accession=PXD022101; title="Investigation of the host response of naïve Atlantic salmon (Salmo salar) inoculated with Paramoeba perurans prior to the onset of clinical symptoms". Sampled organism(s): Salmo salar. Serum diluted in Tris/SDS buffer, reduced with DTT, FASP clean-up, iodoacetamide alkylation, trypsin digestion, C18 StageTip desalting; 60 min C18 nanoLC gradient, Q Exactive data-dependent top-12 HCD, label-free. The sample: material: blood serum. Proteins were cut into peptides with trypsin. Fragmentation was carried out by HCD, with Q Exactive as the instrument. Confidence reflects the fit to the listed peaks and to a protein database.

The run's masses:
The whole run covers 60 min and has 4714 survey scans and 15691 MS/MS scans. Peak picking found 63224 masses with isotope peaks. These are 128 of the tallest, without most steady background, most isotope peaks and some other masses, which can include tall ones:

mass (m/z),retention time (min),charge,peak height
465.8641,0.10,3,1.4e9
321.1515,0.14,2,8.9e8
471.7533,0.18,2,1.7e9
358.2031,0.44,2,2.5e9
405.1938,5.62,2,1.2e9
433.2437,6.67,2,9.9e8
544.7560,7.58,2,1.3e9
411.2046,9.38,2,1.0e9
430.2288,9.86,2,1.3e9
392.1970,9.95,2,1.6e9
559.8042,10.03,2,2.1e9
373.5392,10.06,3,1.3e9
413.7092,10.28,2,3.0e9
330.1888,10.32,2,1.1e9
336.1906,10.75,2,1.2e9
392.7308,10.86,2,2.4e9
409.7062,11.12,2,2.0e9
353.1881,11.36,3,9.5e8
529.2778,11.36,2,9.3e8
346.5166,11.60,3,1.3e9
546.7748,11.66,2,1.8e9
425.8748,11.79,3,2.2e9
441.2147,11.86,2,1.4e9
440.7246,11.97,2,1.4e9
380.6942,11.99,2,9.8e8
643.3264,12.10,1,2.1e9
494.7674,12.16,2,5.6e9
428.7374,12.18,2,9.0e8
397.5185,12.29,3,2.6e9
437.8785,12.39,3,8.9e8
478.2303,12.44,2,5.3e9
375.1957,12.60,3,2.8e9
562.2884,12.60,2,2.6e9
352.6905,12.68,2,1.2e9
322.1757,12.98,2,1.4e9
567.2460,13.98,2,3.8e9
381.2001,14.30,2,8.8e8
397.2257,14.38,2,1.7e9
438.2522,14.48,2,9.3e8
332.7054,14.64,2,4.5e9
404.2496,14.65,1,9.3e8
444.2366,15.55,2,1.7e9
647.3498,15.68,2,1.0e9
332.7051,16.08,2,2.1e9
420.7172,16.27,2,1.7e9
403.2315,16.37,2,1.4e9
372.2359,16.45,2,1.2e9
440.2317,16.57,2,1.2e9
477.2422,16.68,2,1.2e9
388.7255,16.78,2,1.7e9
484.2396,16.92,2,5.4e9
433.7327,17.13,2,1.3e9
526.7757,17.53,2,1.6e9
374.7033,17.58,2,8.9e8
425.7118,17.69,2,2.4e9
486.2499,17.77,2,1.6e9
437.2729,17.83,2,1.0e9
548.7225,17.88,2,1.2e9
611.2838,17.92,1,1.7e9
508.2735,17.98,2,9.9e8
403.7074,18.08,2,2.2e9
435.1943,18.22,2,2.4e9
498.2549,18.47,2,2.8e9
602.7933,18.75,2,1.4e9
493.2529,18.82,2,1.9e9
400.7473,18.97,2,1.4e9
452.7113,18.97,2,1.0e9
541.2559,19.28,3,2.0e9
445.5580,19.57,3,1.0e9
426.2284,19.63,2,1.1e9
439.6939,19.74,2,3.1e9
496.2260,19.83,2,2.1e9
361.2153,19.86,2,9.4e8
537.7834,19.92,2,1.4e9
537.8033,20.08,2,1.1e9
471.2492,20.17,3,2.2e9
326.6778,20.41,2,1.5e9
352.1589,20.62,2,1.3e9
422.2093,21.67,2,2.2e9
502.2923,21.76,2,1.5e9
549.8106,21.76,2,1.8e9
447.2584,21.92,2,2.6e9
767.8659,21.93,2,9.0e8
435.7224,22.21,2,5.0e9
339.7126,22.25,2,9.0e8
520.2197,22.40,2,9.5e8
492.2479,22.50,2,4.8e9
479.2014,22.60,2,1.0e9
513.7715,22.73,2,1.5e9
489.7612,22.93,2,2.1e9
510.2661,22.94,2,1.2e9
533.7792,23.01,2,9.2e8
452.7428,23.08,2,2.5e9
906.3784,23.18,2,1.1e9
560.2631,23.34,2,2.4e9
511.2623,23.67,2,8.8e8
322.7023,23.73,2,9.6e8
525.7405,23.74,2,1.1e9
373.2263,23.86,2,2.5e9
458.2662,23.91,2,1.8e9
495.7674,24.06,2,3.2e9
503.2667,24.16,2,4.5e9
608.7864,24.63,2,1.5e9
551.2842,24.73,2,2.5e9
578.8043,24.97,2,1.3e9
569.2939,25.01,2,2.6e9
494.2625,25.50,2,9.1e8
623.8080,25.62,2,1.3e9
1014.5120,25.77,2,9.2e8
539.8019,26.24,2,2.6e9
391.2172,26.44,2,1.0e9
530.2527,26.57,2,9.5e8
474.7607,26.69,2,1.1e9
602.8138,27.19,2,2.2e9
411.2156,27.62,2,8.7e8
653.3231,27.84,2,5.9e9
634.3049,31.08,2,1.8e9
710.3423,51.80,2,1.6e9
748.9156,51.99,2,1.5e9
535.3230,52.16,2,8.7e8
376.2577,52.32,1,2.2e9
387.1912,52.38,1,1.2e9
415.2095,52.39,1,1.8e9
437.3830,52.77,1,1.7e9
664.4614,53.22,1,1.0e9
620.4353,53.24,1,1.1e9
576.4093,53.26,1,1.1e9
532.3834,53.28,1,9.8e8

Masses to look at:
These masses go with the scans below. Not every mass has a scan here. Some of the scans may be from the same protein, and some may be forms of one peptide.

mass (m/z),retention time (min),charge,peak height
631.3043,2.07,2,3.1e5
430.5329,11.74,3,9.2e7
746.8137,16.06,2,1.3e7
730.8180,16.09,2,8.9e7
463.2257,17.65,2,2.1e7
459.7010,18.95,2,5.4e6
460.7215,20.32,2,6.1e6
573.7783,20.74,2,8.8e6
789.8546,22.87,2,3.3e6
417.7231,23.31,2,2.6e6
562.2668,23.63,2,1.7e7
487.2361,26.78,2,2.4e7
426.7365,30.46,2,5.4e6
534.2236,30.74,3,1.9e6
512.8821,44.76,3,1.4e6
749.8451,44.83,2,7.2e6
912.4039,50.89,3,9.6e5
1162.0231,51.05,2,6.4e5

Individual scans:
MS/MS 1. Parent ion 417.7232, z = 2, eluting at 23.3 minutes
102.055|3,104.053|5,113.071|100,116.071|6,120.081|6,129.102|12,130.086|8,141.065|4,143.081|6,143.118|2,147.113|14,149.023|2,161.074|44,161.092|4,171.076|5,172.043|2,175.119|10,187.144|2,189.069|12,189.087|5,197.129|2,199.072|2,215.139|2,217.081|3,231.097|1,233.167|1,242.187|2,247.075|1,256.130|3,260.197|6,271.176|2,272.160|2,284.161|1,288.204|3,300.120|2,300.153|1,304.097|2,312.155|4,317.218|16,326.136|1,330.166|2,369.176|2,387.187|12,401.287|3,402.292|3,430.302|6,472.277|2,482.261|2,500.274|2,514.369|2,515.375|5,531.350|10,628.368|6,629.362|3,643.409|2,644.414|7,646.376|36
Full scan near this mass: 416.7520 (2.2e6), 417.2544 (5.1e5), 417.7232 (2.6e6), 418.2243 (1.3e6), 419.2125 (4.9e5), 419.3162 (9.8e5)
Peak annotations:
- 147.113: y1
- 260.197: y2
- 317.218: y3
- 430.302: y4
- 531.350: y5
- 646.376: y6
- 189.069: b2
- 304.097: b3
- 129.102: y1-18
- 130.086: y1-17
- 242.187: y2-18
- 628.368: y6-18
- 161.074: a2
- 187.144: int TL-28
- 189.087: int DT-28
- 197.129: int TL-18
- 199.072: int DT-18
- 215.139: int TL
- 217.081: int DT
- 247.075: int MD
- 272.160: int TLG
- 312.155: int DTL-18
- 330.166: int DTL
- 387.187: int DTLG
- 104.053: M immonium
Proposed sequence: GMDTLGLK
Certainty: very strong
From: Beta-2-glycoprotein 1 (LOC106585643, A0A1S3PIP9)

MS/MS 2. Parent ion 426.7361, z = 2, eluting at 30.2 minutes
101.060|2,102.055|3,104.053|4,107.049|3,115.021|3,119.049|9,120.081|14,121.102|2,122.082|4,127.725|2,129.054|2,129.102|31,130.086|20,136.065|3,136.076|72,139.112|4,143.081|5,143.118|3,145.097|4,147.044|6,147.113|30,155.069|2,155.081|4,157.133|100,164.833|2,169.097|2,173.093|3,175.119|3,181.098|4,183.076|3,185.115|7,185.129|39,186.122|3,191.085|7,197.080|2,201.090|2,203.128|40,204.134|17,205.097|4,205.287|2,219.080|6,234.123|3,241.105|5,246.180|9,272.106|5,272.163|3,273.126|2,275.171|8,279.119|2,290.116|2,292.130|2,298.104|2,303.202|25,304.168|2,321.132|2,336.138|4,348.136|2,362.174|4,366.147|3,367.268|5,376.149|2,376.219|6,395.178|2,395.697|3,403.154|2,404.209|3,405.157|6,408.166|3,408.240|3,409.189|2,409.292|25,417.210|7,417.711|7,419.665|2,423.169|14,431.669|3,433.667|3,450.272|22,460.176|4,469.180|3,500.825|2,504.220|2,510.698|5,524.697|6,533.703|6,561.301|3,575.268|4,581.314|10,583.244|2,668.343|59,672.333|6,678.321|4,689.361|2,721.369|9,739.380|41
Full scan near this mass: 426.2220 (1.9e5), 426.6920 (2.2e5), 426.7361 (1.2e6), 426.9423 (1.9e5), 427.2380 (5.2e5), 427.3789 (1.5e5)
Peak annotations:
- 147.113: y1
- 246.180: y2
- 303.202: y3
- 450.272: y4
- 581.314: y5
- 668.343: y6
- 739.380: y7
- 185.129: b2
- 272.163: b3
- 129.102: y1-18
- 130.086: y1-17
- 721.369: y7-18
- 157.133: a2
- 191.085: int SM-28
- 205.097: int FG
- 219.080: int SM
- 272.106: int ASM-18
- 290.116: int ASM
- 304.168: int FGV
- 336.138: int MFG
- 348.136: int SMF-18
- 366.147: int SMF
- 423.169: int SMFG
- 104.053: M immonium
- 120.081: F immonium
Proposed sequence: LASMFGVK
Certainty: very strong
From: Galectin-3-binding protein (LG3BP, B5X3W8)

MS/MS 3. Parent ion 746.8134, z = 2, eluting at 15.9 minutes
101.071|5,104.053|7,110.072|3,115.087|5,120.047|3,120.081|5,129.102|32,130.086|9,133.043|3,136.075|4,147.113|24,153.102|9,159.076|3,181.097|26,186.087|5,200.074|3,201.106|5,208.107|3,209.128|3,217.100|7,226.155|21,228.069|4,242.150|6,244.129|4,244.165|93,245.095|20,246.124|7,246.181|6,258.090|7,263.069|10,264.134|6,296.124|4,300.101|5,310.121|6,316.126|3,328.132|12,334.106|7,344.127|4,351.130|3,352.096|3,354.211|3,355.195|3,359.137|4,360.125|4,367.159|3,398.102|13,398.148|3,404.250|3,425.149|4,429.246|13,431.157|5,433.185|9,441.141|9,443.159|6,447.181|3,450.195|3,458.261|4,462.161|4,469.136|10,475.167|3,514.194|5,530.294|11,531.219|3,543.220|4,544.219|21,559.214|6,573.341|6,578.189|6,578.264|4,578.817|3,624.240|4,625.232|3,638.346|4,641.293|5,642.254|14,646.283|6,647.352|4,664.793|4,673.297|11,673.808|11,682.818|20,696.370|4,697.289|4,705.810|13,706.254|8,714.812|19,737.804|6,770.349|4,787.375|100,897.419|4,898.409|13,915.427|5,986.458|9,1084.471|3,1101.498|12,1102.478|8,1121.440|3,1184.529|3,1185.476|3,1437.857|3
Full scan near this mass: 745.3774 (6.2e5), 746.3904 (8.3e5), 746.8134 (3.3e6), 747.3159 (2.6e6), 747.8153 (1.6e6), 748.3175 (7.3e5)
Peak annotations:
- 147.113: y1
- 244.165: y2
- 429.246: y4
- 530.294: y5
- 787.375: y7
- 915.427: y8
- 1101.498: y10
- 673.297: y12^2
- 245.095: b2
- 578.189: b5
- 706.254: b6
- 129.102: y1-18
- 130.086: y1-17
- 226.155: y2-18
- 354.211: y3-18
- 355.195: y3-17
- 770.349: y7-17
- 897.419: y8-18
- 898.409: y8-17
- 1084.471: y10-17
- 1184.529: y11-64
- 641.293: y12-64^2
- 181.097: b2-64
- 328.132: b3-64
- 443.159: b4-64
- 514.194: b5-64
- 642.254: b6-64
- 120.047: a1
- 217.100: a2
- 714.812: precursor-64^2
- 737.804: precursor-18^2
- 159.076: int TG
- 186.087: int GQ
- 258.090: int PC[Carbamidomethyl]
- 263.069: int M[Oxidation]D
- 334.106: int M[Oxidation]DA
- 359.137: int PC[Carbamidomethyl]T
- 431.157: int PM[Oxidation]DA
- 544.219: int PC[Carbamidomethyl]TGQ
- 559.214: int PM[Oxidation]DAQ
- 101.071: Q immonium
- 104.053: M immonium
- 133.043: C(cam) immonium
Proposed sequence: M[Oxidation]PM[Oxidation]DAQPC[Carbamidomethyl]TGQPK
Certainty: very strong
From: Protein AMBP (AMBP, B5XD04)

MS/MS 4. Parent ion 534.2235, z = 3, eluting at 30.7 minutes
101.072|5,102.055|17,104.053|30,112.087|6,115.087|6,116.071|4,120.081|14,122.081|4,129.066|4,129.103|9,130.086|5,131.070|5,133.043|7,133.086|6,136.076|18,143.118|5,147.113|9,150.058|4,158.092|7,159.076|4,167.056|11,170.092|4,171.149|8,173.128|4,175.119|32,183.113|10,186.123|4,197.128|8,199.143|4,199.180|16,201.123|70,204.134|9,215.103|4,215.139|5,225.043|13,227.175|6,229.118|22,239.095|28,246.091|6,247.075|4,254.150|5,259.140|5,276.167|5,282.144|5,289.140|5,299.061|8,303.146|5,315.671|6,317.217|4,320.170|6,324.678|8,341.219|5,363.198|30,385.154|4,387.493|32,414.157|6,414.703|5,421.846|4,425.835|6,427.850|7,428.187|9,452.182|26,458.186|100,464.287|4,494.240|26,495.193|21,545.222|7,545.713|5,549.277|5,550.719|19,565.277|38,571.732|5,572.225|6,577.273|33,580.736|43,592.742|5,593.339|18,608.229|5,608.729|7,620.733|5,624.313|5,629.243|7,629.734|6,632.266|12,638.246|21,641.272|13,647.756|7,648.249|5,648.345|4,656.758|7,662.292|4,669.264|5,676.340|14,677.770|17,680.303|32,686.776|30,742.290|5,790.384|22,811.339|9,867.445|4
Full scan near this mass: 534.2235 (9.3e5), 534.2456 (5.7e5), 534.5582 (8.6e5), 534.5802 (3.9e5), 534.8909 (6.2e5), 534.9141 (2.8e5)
Peak annotations: -
Proposed sequence: not identified

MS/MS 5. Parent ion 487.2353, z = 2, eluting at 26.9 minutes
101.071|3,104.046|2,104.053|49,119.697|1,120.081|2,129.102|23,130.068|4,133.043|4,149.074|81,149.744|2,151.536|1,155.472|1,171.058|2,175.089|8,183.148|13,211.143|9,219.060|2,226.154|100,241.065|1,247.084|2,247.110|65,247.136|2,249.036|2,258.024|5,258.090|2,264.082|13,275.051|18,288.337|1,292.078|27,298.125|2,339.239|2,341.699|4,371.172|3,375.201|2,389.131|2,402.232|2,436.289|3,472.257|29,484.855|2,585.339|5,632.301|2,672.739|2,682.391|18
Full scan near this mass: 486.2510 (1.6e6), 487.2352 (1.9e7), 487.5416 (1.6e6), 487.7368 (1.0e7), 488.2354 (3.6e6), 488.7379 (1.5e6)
Peak annotations:
- 247.110: y2
- 375.201: y3
- 472.257: y4
- 585.339: y5
- 682.391: y6
- 341.699: y6^2
- 292.078: b2
- 389.131: b3
- 264.082: a2
- 183.148: int PL-28
- 211.143: int PL
- 226.154: int PK
- 258.090: int C[Carbamidomethyl]P
- 339.239: int LPK
- 371.172: int C[Carbamidomethyl]PL
- 436.289: int PLPK
- 104.053: M immonium
- 133.043: C(cam) immonium
Proposed sequence: MC[Carbamidomethyl]PLPKPM
Certainty: very strong
From: Beta-2-glycoprotein 1 (LOC106585643, A0A1S3PIP9)

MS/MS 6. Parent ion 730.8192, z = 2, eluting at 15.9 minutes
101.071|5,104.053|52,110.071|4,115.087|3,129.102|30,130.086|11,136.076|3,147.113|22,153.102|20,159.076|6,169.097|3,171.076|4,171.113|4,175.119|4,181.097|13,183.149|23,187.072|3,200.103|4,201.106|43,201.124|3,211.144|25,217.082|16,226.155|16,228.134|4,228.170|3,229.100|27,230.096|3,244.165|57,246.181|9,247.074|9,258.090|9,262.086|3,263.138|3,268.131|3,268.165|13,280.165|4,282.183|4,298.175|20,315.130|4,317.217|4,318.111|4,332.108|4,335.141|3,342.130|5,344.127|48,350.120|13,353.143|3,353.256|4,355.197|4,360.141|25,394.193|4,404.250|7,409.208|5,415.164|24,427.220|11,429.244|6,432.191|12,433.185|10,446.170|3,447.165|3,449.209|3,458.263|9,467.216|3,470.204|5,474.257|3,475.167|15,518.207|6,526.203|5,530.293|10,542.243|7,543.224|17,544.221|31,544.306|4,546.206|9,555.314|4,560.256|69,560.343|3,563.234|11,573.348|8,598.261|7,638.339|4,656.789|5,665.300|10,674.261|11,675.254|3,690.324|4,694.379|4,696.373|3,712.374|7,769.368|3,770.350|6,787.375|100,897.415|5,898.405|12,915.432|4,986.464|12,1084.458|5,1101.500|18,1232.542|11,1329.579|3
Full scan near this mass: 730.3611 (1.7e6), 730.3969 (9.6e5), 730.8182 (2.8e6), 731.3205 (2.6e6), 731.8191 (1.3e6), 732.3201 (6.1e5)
Compared with scan 3, this peptide measures about 31.99 Da lighter. Shared peaks include that scan's y1, y2, y4, y5, y7, y8 and y10. Moved by the same mass: that scan's b5 to 546.206, b6 to 674.261.
Peak annotations:
- 147.113: y1
- 244.165: y2
- 429.244: y4
- 530.293: y5
- 690.324: y6
- 787.375: y7
- 394.193: y7^2
- 915.432: y8
- 986.464: y9
- 1101.500: y10
- 1232.542: y11
- 665.300: y12^2
- 229.100: b2
- 360.141: b3
- 475.167: b4
- 546.206: b5
- 674.261: b6
- 129.102: y1-18
- 130.086: y1-17
- 226.155: y2-18
- 355.197: y3-17
- 769.368: y7-18
- 770.350: y7-17
- 897.415: y8-18
- 898.405: y8-17
- 542.243: y10-18^2
- 656.789: y12-17^2
- 342.130: b3-18
- 201.106: a2
- 518.207: a5
- 159.076: int TG
- 187.072: int DA
- 200.103: int AQ
- 230.096: int PC[Carbamidomethyl]-28
- 247.074: int MD
- 258.090: int PC[Carbamidomethyl]
- 262.086: int C[Carbamidomethyl]T
- 315.130: int DAQ
- 318.111: int MDA
- 344.127: int PMD
- 415.164: int PMDA
- 446.170: int MDAQ
- 447.165: int C[Carbamidomethyl]TGQ
- 543.224: int PMDAQ
- 544.221: int PC[Carbamidomethyl]TGQ
- 101.071: Q immonium
- 104.053: M immonium
Proposed sequence: MPMDAQPC[Carbamidomethyl]TGQPK
Certainty: very strong
From: Protein AMBP (AMBP, B5XD04)

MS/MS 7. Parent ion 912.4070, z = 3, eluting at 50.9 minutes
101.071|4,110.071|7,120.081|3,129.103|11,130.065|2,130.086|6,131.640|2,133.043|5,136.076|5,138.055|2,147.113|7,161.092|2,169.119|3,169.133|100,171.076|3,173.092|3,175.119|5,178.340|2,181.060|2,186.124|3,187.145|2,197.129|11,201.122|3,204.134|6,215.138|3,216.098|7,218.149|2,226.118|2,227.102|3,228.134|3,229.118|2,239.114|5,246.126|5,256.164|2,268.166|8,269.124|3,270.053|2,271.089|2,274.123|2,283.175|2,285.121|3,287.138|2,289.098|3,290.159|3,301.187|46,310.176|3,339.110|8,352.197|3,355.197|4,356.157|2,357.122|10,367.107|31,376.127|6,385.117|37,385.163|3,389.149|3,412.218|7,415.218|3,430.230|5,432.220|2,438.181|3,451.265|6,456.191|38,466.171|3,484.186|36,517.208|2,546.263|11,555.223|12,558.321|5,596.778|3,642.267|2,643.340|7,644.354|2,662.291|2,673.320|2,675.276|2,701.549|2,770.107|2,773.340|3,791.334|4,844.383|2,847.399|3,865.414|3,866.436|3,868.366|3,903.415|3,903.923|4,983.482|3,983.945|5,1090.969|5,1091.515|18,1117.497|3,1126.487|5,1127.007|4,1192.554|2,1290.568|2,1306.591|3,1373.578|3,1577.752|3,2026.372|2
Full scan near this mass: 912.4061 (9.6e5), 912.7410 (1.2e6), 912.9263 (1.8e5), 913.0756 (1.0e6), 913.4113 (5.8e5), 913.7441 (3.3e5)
Peak annotations:
- 147.113: y1
- 204.134: y2
- 301.187: y3
- 430.230: y4
- 558.321: y5
- 865.414: y7
- 1091.515: y9
- 546.263: y9^2
- 1192.554: y10
- 596.778: y10^2
- 1577.752: y14
- 385.117: b4
- 484.186: b5
- 555.223: b6
- 129.103: y1-18
- 130.086: y1-17
- 186.124: y2-18
- 283.175: y3-18
- 412.218: y4-18
- 270.053: b3-18
- 367.107: b4-18
- 466.171: b5-18
- 357.122: a4
- 456.191: a5
- 268.166: int PVA
- 355.197: int KEP
- 376.127: int SQC[Carbamidomethyl]
- 389.149: int C[Carbamidomethyl]ID
- 517.208: int QC[Carbamidomethyl]ID
- 662.291: int PEC[Carbamidomethyl]FK
- 791.334: int PEC[Carbamidomethyl]FKE
- 101.071: Q immonium
- 120.081: F immonium
- 133.043: C(cam) immonium
Proposed sequence: C[Pyro-carbamidomethyl]GSPVASQC[Carbamidomethyl]IDGTLNTPEC[Carbamidomethyl]FKEPGK
Certainty: moderate
From: a variant or close relative of Beta-2-glycoprotein 1 (LOC106585643, A0A1S3PIP9), if the peptide is right

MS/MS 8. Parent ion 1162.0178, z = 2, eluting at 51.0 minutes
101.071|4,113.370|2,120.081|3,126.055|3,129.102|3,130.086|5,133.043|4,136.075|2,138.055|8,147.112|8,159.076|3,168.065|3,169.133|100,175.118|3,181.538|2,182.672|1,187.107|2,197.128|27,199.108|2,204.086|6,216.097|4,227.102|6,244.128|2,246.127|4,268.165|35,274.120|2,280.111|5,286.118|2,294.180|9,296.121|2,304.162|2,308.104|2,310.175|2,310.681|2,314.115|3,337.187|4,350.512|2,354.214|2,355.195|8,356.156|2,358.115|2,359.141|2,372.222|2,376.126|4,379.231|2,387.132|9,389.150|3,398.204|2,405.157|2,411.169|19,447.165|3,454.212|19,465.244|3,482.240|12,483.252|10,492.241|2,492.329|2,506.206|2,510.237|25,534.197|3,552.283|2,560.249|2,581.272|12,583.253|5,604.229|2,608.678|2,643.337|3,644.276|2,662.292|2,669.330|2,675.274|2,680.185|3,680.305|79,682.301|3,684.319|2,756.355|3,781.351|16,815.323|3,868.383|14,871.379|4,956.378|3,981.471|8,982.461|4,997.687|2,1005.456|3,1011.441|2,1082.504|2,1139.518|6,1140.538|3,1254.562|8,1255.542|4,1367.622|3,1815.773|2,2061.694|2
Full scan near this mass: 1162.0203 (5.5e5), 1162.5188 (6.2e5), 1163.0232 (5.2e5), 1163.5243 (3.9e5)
Peak annotations:
- 147.112: y1
- 294.180: y2
- 454.212: y3
- 583.253: y4
- 680.305: y5
- 781.351: y6
- 868.383: y7
- 981.471: y8
- 1082.504: y9
- 1254.562: y11
- 684.319: y12^2
- 1005.456: y18^2
- 314.115: b3
- 411.169: b4
- 510.237: b5
- 581.272: b6
- 129.102: y1-18
- 130.086: y1-17
- 662.292: y5-18
- 286.118: a3
- 482.240: a5
- 268.165: int GIP
- 355.195: int PVAS
- 358.115: int SQC[Carbamidomethyl]-18
- 376.126: int SQC[Carbamidomethyl]
- 387.132: int PEC[Carbamidomethyl]
- 389.150: int C[Carbamidomethyl]ID
- 447.165: int ASQC[Carbamidomethyl]
- 483.252: int PVASQ
- 534.197: int PEC[Carbamidomethyl]F
- 101.071: Q immonium
- 120.081: F immonium
- 133.043: C(cam) immonium
Proposed sequence: C[Pyro-carbamidomethyl]GIPVASQC[Carbamidomethyl]IDGTLSTPEC[Carbamidomethyl]FK
Certainty: moderate
From: Beta-2-glycoprotein 1 (LOC106585643, A0A1S3PIP9), if the peptide is right

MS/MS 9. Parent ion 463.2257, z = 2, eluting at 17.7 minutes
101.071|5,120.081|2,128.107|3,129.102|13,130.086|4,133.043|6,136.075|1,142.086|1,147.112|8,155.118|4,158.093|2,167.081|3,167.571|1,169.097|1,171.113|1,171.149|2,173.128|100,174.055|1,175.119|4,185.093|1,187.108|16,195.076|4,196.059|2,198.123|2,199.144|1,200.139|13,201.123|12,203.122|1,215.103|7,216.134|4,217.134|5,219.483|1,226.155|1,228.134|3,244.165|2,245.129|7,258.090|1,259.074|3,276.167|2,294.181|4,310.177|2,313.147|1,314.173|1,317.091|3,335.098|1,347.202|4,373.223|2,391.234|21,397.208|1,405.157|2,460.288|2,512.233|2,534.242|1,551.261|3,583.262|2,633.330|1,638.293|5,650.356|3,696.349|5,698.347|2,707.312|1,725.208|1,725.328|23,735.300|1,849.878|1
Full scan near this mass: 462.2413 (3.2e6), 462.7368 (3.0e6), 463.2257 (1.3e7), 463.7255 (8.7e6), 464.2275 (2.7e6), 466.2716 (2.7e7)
Peak annotations:
- 147.112: y1
- 294.181: y2
- 391.234: y3
- 551.261: y4
- 638.293: y5
- 725.328: y6
- 201.123: b2
- 129.102: y1-18
- 130.086: y1-17
- 373.223: y3-18
- 534.242: y4-17
- 707.312: y6-18
- 173.128: a2
- 217.134: int PF-28
- 245.129: int PF
- 258.090: int C[Carbamidomethyl]P
- 405.157: int C[Carbamidomethyl]PF
- 120.081: F immonium
- 133.043: C(cam) immonium
Proposed sequence: SLSSC[Carbamidomethyl]PFK
Certainty: very strong
From: Galectin-3-binding protein (LG3BP, B5X3W8)

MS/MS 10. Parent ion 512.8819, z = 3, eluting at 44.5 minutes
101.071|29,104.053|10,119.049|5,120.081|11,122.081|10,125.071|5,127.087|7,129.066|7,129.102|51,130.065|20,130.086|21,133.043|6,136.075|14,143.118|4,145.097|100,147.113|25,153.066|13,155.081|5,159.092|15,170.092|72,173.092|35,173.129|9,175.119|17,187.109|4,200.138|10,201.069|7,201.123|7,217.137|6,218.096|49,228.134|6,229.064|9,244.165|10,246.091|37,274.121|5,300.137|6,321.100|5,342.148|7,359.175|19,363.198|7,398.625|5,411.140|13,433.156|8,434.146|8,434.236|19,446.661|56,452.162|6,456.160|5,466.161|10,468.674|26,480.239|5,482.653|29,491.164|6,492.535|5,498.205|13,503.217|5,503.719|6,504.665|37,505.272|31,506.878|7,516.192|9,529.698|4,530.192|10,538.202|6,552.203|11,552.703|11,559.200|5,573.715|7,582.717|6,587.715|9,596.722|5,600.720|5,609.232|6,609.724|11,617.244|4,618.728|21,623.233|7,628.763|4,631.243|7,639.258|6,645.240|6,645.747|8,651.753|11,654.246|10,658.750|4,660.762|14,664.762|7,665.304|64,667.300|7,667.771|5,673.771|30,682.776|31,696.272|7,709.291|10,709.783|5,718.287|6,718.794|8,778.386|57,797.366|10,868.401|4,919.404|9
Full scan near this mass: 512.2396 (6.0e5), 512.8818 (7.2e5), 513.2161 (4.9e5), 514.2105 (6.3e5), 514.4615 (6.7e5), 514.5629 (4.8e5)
Peak annotations:
- 147.113: y1
- 434.236: y3
- 582.717: y10^2
- 639.258: y11^2
- 682.776: y12^2
- 718.287: y13^2
- 173.092: b2
- 129.102: y1-18
- 130.086: y1-17
- 573.715: y10-18^2
- 673.771: y12-18^2
- 709.291: y13-18^2
- 709.783: y13-17^2
- 155.081: b2-18
- 145.097: a2
- 506.878: precursor-18^3
- 133.043: C(cam) immonium
- 159.092: W immonium
- 718.794: y13^2+i
Proposed sequence: TASITC[Carbamidomethyl]SASGEWTK + a calcium ion in place of two protons (+37.947 Da) (site open)
Certainty: weak
From: a variant or close relative of Beta-2-glycoprotein 1 (LOC106585643, A0A1S3PIP9), if the peptide is right

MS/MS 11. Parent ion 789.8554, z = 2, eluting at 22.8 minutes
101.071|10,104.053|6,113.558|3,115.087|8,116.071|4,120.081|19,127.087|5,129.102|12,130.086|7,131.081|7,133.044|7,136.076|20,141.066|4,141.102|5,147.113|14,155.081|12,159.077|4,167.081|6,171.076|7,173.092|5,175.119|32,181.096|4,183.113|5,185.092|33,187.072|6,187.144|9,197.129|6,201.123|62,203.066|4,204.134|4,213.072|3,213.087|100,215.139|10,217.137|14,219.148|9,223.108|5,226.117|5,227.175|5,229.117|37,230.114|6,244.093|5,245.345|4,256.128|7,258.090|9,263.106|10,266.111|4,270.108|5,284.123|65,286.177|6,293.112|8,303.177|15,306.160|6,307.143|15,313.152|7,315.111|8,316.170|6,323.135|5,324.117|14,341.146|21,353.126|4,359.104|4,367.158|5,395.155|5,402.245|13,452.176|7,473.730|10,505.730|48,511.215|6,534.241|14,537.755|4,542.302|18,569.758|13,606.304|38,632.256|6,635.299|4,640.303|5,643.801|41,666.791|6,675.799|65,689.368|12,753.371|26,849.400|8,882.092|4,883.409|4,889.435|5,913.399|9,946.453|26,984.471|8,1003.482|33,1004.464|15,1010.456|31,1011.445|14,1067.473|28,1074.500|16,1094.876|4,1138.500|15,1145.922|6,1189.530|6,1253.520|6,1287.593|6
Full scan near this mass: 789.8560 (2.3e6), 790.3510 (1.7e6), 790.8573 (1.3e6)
Peak annotations:
- 175.119: y1
- 303.177: y2
- 402.245: y3
- 606.304: y5
- 753.371: y6
- 913.399: y7
- 1010.456: y8
- 505.730: y8^2
- 1067.473: y9
- 534.241: y9^2
- 569.758: y10^2
- 675.799: y12^2
- 229.117: b2
- 542.302: y5-64
- 689.368: y6-64
- 849.400: y7-64
- 946.453: y8-64
- 473.730: y8-64^2
- 1003.482: y9-64
- 643.801: y12-64^2
- 666.791: y12-18^2
- 201.123: a2
- 226.117: int AGP
- 244.093: int DAG
- 284.123: int PDA
- 315.111: int GPC[Carbamidomethyl]
- 341.146: int PDAG
- 101.071: Q immonium
- 104.053: M immonium
- 120.081: F immonium
- 133.044: C(cam) immonium
Proposed sequence: VEPDAGPC[Carbamidomethyl]FGM[Oxidation]VQR
Certainty: very strong
From: Protein AMBP (AMBP, B5XD04)

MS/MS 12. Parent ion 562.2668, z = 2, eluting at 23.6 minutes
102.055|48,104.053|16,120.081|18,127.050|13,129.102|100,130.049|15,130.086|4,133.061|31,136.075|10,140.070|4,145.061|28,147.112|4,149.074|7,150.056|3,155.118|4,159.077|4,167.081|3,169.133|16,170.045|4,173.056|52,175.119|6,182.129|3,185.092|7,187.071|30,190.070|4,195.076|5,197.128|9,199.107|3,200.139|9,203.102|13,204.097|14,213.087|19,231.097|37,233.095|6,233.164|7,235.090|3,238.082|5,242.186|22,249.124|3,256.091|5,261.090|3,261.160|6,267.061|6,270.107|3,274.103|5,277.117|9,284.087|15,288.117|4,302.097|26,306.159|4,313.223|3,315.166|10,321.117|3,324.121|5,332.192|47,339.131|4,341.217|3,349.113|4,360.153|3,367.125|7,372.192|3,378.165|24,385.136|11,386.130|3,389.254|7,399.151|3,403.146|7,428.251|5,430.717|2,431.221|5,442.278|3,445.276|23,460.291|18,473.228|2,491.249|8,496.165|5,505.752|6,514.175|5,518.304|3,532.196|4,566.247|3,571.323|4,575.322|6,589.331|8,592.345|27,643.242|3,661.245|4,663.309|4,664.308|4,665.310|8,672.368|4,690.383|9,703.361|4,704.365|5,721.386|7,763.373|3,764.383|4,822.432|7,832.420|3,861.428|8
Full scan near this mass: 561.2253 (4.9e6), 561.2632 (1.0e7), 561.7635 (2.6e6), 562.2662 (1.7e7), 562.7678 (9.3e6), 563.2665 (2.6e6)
Peak annotations:
- 133.061: y1
- 204.097: y2
- 332.192: y3
- 445.276: y4
- 592.345: y5
- 721.386: y6
- 822.432: y7
- 173.056: b2
- 302.097: b3
- 403.146: b4
- 187.071: y2-17
- 315.166: y3-17
- 428.251: y4-17
- 575.322: y5-17
- 704.365: y6-17
- 284.087: b3-18
- 385.136: b4-18
- 514.175: b5-18
- 661.245: b6-18
- 145.061: a2
- 274.103: a3
- 270.107: int GET-18
- 288.117: int GET
- 313.223: int LKA
- 360.153: int TEF-18
- 378.165: int TEF
- 389.254: int FLK
- 460.291: int FLKA
- 491.249: int TEFL
- 102.055: E immonium
- 120.081: F immonium
Proposed sequence: DGETEFLKAN
Certainty: very strong
From: Protein AMBP (AMBP, B5XD04)

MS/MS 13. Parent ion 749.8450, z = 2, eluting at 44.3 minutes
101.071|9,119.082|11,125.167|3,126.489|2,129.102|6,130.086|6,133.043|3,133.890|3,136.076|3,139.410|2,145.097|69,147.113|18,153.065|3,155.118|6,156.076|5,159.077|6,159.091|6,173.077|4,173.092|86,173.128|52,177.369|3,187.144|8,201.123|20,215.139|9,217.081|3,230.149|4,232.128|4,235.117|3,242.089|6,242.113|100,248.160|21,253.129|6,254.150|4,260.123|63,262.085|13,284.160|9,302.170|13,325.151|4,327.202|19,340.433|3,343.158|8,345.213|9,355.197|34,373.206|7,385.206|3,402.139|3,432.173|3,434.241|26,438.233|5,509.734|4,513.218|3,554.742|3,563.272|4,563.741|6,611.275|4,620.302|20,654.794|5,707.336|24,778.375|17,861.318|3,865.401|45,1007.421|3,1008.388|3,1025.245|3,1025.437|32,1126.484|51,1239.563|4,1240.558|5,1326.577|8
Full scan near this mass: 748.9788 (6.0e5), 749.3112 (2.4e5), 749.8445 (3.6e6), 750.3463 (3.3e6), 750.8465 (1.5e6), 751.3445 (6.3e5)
Peak annotations:
- 147.113: y1
- 248.160: y2
- 434.241: y3
- 563.272: y4
- 620.302: y5
- 707.336: y6
- 778.375: y7
- 865.401: y8
- 1025.437: y9
- 513.218: y9^2
- 1126.484: y10
- 563.741: y10^2
- 1239.563: y11
- 1326.577: y12
- 173.092: b2
- 260.123: b3
- 373.206: b4
- 129.102: y1-18
- 130.086: y1-17
- 230.149: y2-18
- 1007.421: y9-18
- 554.742: y10-18^2
- 611.275: y11-18^2
- 654.794: y12-18^2
- 242.113: b3-18
- 355.197: b4-18
- 145.097: a2
- 232.128: a3
- 345.213: a4
- 159.077: int AS
- 173.128: int SI-28
- 187.144: int IT-28
- 201.123: int SI
- 215.139: int IT
- 262.085: int TC[Carbamidomethyl]
- 284.160: int SIT-18
- 302.170: int SIT
- 133.043: C(cam) immonium
- 159.091: W immonium
- 1240.558: y11+i
Proposed sequence: TASITC[Carbamidomethyl]SASGEWTK
Certainty: very strong
From: a variant or close relative of Beta-2-glycoprotein 1 (LOC106585643, A0A1S3PIP9)

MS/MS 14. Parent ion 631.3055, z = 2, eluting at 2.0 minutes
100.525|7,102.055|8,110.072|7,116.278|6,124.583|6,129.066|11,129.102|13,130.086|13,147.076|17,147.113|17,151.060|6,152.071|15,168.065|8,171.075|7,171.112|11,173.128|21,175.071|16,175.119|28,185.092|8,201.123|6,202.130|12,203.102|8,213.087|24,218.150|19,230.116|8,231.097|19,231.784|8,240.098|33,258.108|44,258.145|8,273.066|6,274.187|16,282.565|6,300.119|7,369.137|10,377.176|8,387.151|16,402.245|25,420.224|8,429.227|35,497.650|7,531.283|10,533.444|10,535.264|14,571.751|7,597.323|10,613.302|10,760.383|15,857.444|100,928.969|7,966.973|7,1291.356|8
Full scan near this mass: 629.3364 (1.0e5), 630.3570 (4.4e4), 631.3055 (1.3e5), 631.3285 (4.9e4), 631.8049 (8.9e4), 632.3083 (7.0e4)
Peak annotations:
- 175.119: y1
- 274.187: y2
- 402.245: y4
- 531.283: y5
- 857.444: y8
- 429.227: y8^2
- 175.071: b2
- 420.224: y8-18^2
- 535.264: y10-18^2
- 258.108: b3-18
- 387.151: b4-18
- 147.076: a2
- 129.066: int GA
- 171.112: int AV
- 203.102: int TE-28
- 213.087: int TE-18
- 231.097: int TE
- 102.055: E immonium
Proposed sequence: SSTEPTQEGAVR
Certainty: very strong
From: Galectin-3-binding protein (LG3BP, B5X3W8)

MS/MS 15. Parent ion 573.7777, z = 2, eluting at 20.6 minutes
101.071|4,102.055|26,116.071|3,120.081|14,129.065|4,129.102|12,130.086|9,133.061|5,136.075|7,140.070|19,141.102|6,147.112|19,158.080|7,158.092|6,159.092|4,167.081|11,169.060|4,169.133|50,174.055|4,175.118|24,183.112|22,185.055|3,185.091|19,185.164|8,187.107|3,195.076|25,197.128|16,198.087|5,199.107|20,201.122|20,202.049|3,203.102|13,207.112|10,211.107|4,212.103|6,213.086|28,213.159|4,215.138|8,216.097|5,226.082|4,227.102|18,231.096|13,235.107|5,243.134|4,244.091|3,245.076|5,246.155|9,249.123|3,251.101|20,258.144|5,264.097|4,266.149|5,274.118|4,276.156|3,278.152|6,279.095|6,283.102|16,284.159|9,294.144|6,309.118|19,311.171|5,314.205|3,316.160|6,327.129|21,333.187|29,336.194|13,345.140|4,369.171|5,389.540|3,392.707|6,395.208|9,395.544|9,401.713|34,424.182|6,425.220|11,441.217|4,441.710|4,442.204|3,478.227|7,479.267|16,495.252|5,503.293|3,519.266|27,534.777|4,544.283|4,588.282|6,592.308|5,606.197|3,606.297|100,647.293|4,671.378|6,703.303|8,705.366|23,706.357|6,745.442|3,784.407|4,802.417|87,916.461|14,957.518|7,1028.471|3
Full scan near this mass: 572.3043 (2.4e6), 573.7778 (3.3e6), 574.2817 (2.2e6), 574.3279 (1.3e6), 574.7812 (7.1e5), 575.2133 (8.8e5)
Peak annotations:
- 175.118: y1
- 246.155: y2
- 333.187: y3
- 519.266: y4
- 606.297: y5
- 705.366: y6
- 802.417: y7
- 401.713: y7^2
- 916.461: y8
- 231.096: b2
- 345.140: b3
- 158.092: y1-17
- 316.160: y3-17
- 588.282: y5-18
- 784.407: y7-18
- 392.707: y7-18^2
- 213.086: b2-18
- 327.129: b3-18
- 424.182: b4-18
- 102.055: a1
- 203.102: a2
- 169.133: int PV-28
- 187.107: int VS
- 197.128: int PV
- 198.087: int TN-18
- 212.103: int NP
- 216.097: int TN
- 266.149: int PVS-18
- 274.118: int SW
- 284.159: int PVS
- 311.171: int NPV
- 159.092: W immonium
Proposed sequence: ETNPVSWSAR
Certainty: very strong
From: Galectin-3-binding protein (LG3BP, B5X3W8)

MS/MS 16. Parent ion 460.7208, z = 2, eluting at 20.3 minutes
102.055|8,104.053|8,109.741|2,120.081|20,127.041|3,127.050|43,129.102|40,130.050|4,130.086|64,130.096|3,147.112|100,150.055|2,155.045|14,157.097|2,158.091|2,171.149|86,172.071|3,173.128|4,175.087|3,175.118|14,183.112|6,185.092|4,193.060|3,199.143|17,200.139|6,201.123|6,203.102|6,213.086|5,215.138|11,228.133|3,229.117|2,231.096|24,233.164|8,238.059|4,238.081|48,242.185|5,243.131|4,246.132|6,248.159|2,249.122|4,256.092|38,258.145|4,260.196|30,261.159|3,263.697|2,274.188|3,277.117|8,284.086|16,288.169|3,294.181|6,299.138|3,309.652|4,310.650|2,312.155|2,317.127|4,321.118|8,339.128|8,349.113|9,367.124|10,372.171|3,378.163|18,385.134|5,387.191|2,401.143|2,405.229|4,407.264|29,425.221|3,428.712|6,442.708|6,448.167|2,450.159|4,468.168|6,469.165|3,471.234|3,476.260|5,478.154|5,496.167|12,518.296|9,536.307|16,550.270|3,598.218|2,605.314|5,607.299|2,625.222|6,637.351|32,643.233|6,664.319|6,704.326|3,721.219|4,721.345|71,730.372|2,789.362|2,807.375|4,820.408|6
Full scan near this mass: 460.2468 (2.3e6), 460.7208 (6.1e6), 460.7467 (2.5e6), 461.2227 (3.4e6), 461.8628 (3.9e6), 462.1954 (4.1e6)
Peak annotations:
- 147.112: y1
- 260.196: y2
- 407.264: y3
- 536.307: y4
- 637.351: y5
- 155.045: b2
- 284.086: b3
- 385.134: b4
- 129.102: y1-18
- 130.086: y1-17
- 242.185: y2-18
- 518.296: y4-18
- 367.124: b4-18
- 496.167: b5-18
- 643.233: b6-18
- 127.050: a2
- 256.092: a3
- 203.102: int ET-28
- 213.086: int ET-18
- 231.096: int ET
- 233.164: int FL-28
- 249.122: int EF-28
- 261.159: int FL
- 277.117: int EF
- 378.163: int TEF
- 102.055: E immonium
- 120.081: F immonium
Proposed sequence: D[Dehydrated]GETEFLK
Certainty: moderate
Other contenders: DGE[Dehydrated]TEFLK [very weak]
Localization is not certain.
From: Protein AMBP (AMBP, B5XD04)

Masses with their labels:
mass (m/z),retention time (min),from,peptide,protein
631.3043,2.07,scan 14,SSTEPTQEGAVR,LG3BP
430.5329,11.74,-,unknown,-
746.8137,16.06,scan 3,M[Oxidation]PM[Oxidation]DAQPC[Carbamidomethyl]TGQPK,AMBP
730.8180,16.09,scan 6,MPMDAQPC[Carbamidomethyl]TGQPK,AMBP
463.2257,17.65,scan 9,SLSSC[Carbamidomethyl]PFK,LG3BP
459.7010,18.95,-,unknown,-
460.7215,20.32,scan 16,D[Dehydrated]GETEFLK (site uncertain),AMBP
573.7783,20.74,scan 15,ETNPVSWSAR,LG3BP
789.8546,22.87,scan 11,VEPDAGPC[Carbamidomethyl]FGM[Oxidation]VQR,AMBP
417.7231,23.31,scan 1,GMDTLGLK,Beta-2-glycoprotein 1 (A0A1S3PIP9)
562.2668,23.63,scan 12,DGETEFLKAN,AMBP
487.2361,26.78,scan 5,MC[Carbamidomethyl]PLPKPM,Beta-2-glycoprotein 1 (A0A1S3PIP9)
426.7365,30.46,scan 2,LASMFGVK,LG3BP
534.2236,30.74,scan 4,unknown,-
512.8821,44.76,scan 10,"TASITC[Carbamidomethyl]SASGEWTK plus a calcium ion in place of two protons (+37.947 Da), site not determined (only a guess)","a variant or close relative of Beta-2-glycoprotein 1 (A0A1S3PIP9), if the peptide is right"
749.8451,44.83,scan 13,TASITC[Carbamidomethyl]SASGEWTK,a variant or close relative of Beta-2-glycoprotein 1 (A0A1S3PIP9)
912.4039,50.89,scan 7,C[Pyro-carbamidomethyl]GSPVASQC[Carbamidomethyl]IDGTLNTPEC[Carbamidomethyl]FKEPGK (uncertain),"a variant or close relative of Beta-2-glycoprotein 1 (A0A1S3PIP9), if the peptide is right"
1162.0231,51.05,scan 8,C[Pyro-carbamidomethyl]GIPVASQC[Carbamidomethyl]IDGTLSTPEC[Carbamidomethyl]FK (uncertain),"Beta-2-glycoprotein 1 (A0A1S3PIP9), if the peptide is right"

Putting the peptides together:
- Scans 1, 5 and 13: 3 peptides of Beta-2-glycoprotein 1 (LOC106585643, A0A1S3PIP9) or of its close relatives. Scans 7, 8 and 10 may belong here too.
- Scans 2, 9, 14 and 15: 4 peptides of Galectin-3-binding protein (LG3BP, B5X3W8). These scans cover residues 30-41, 115-122, 258-265 and 499-508 of its 597 residues.
- Scans 3, 6, 11, 12 and 16: 4 peptides of Protein AMBP (AMBP, B5XD04). These scans cover residues 239-252, 295-307 and 348-357 of its 357 residues.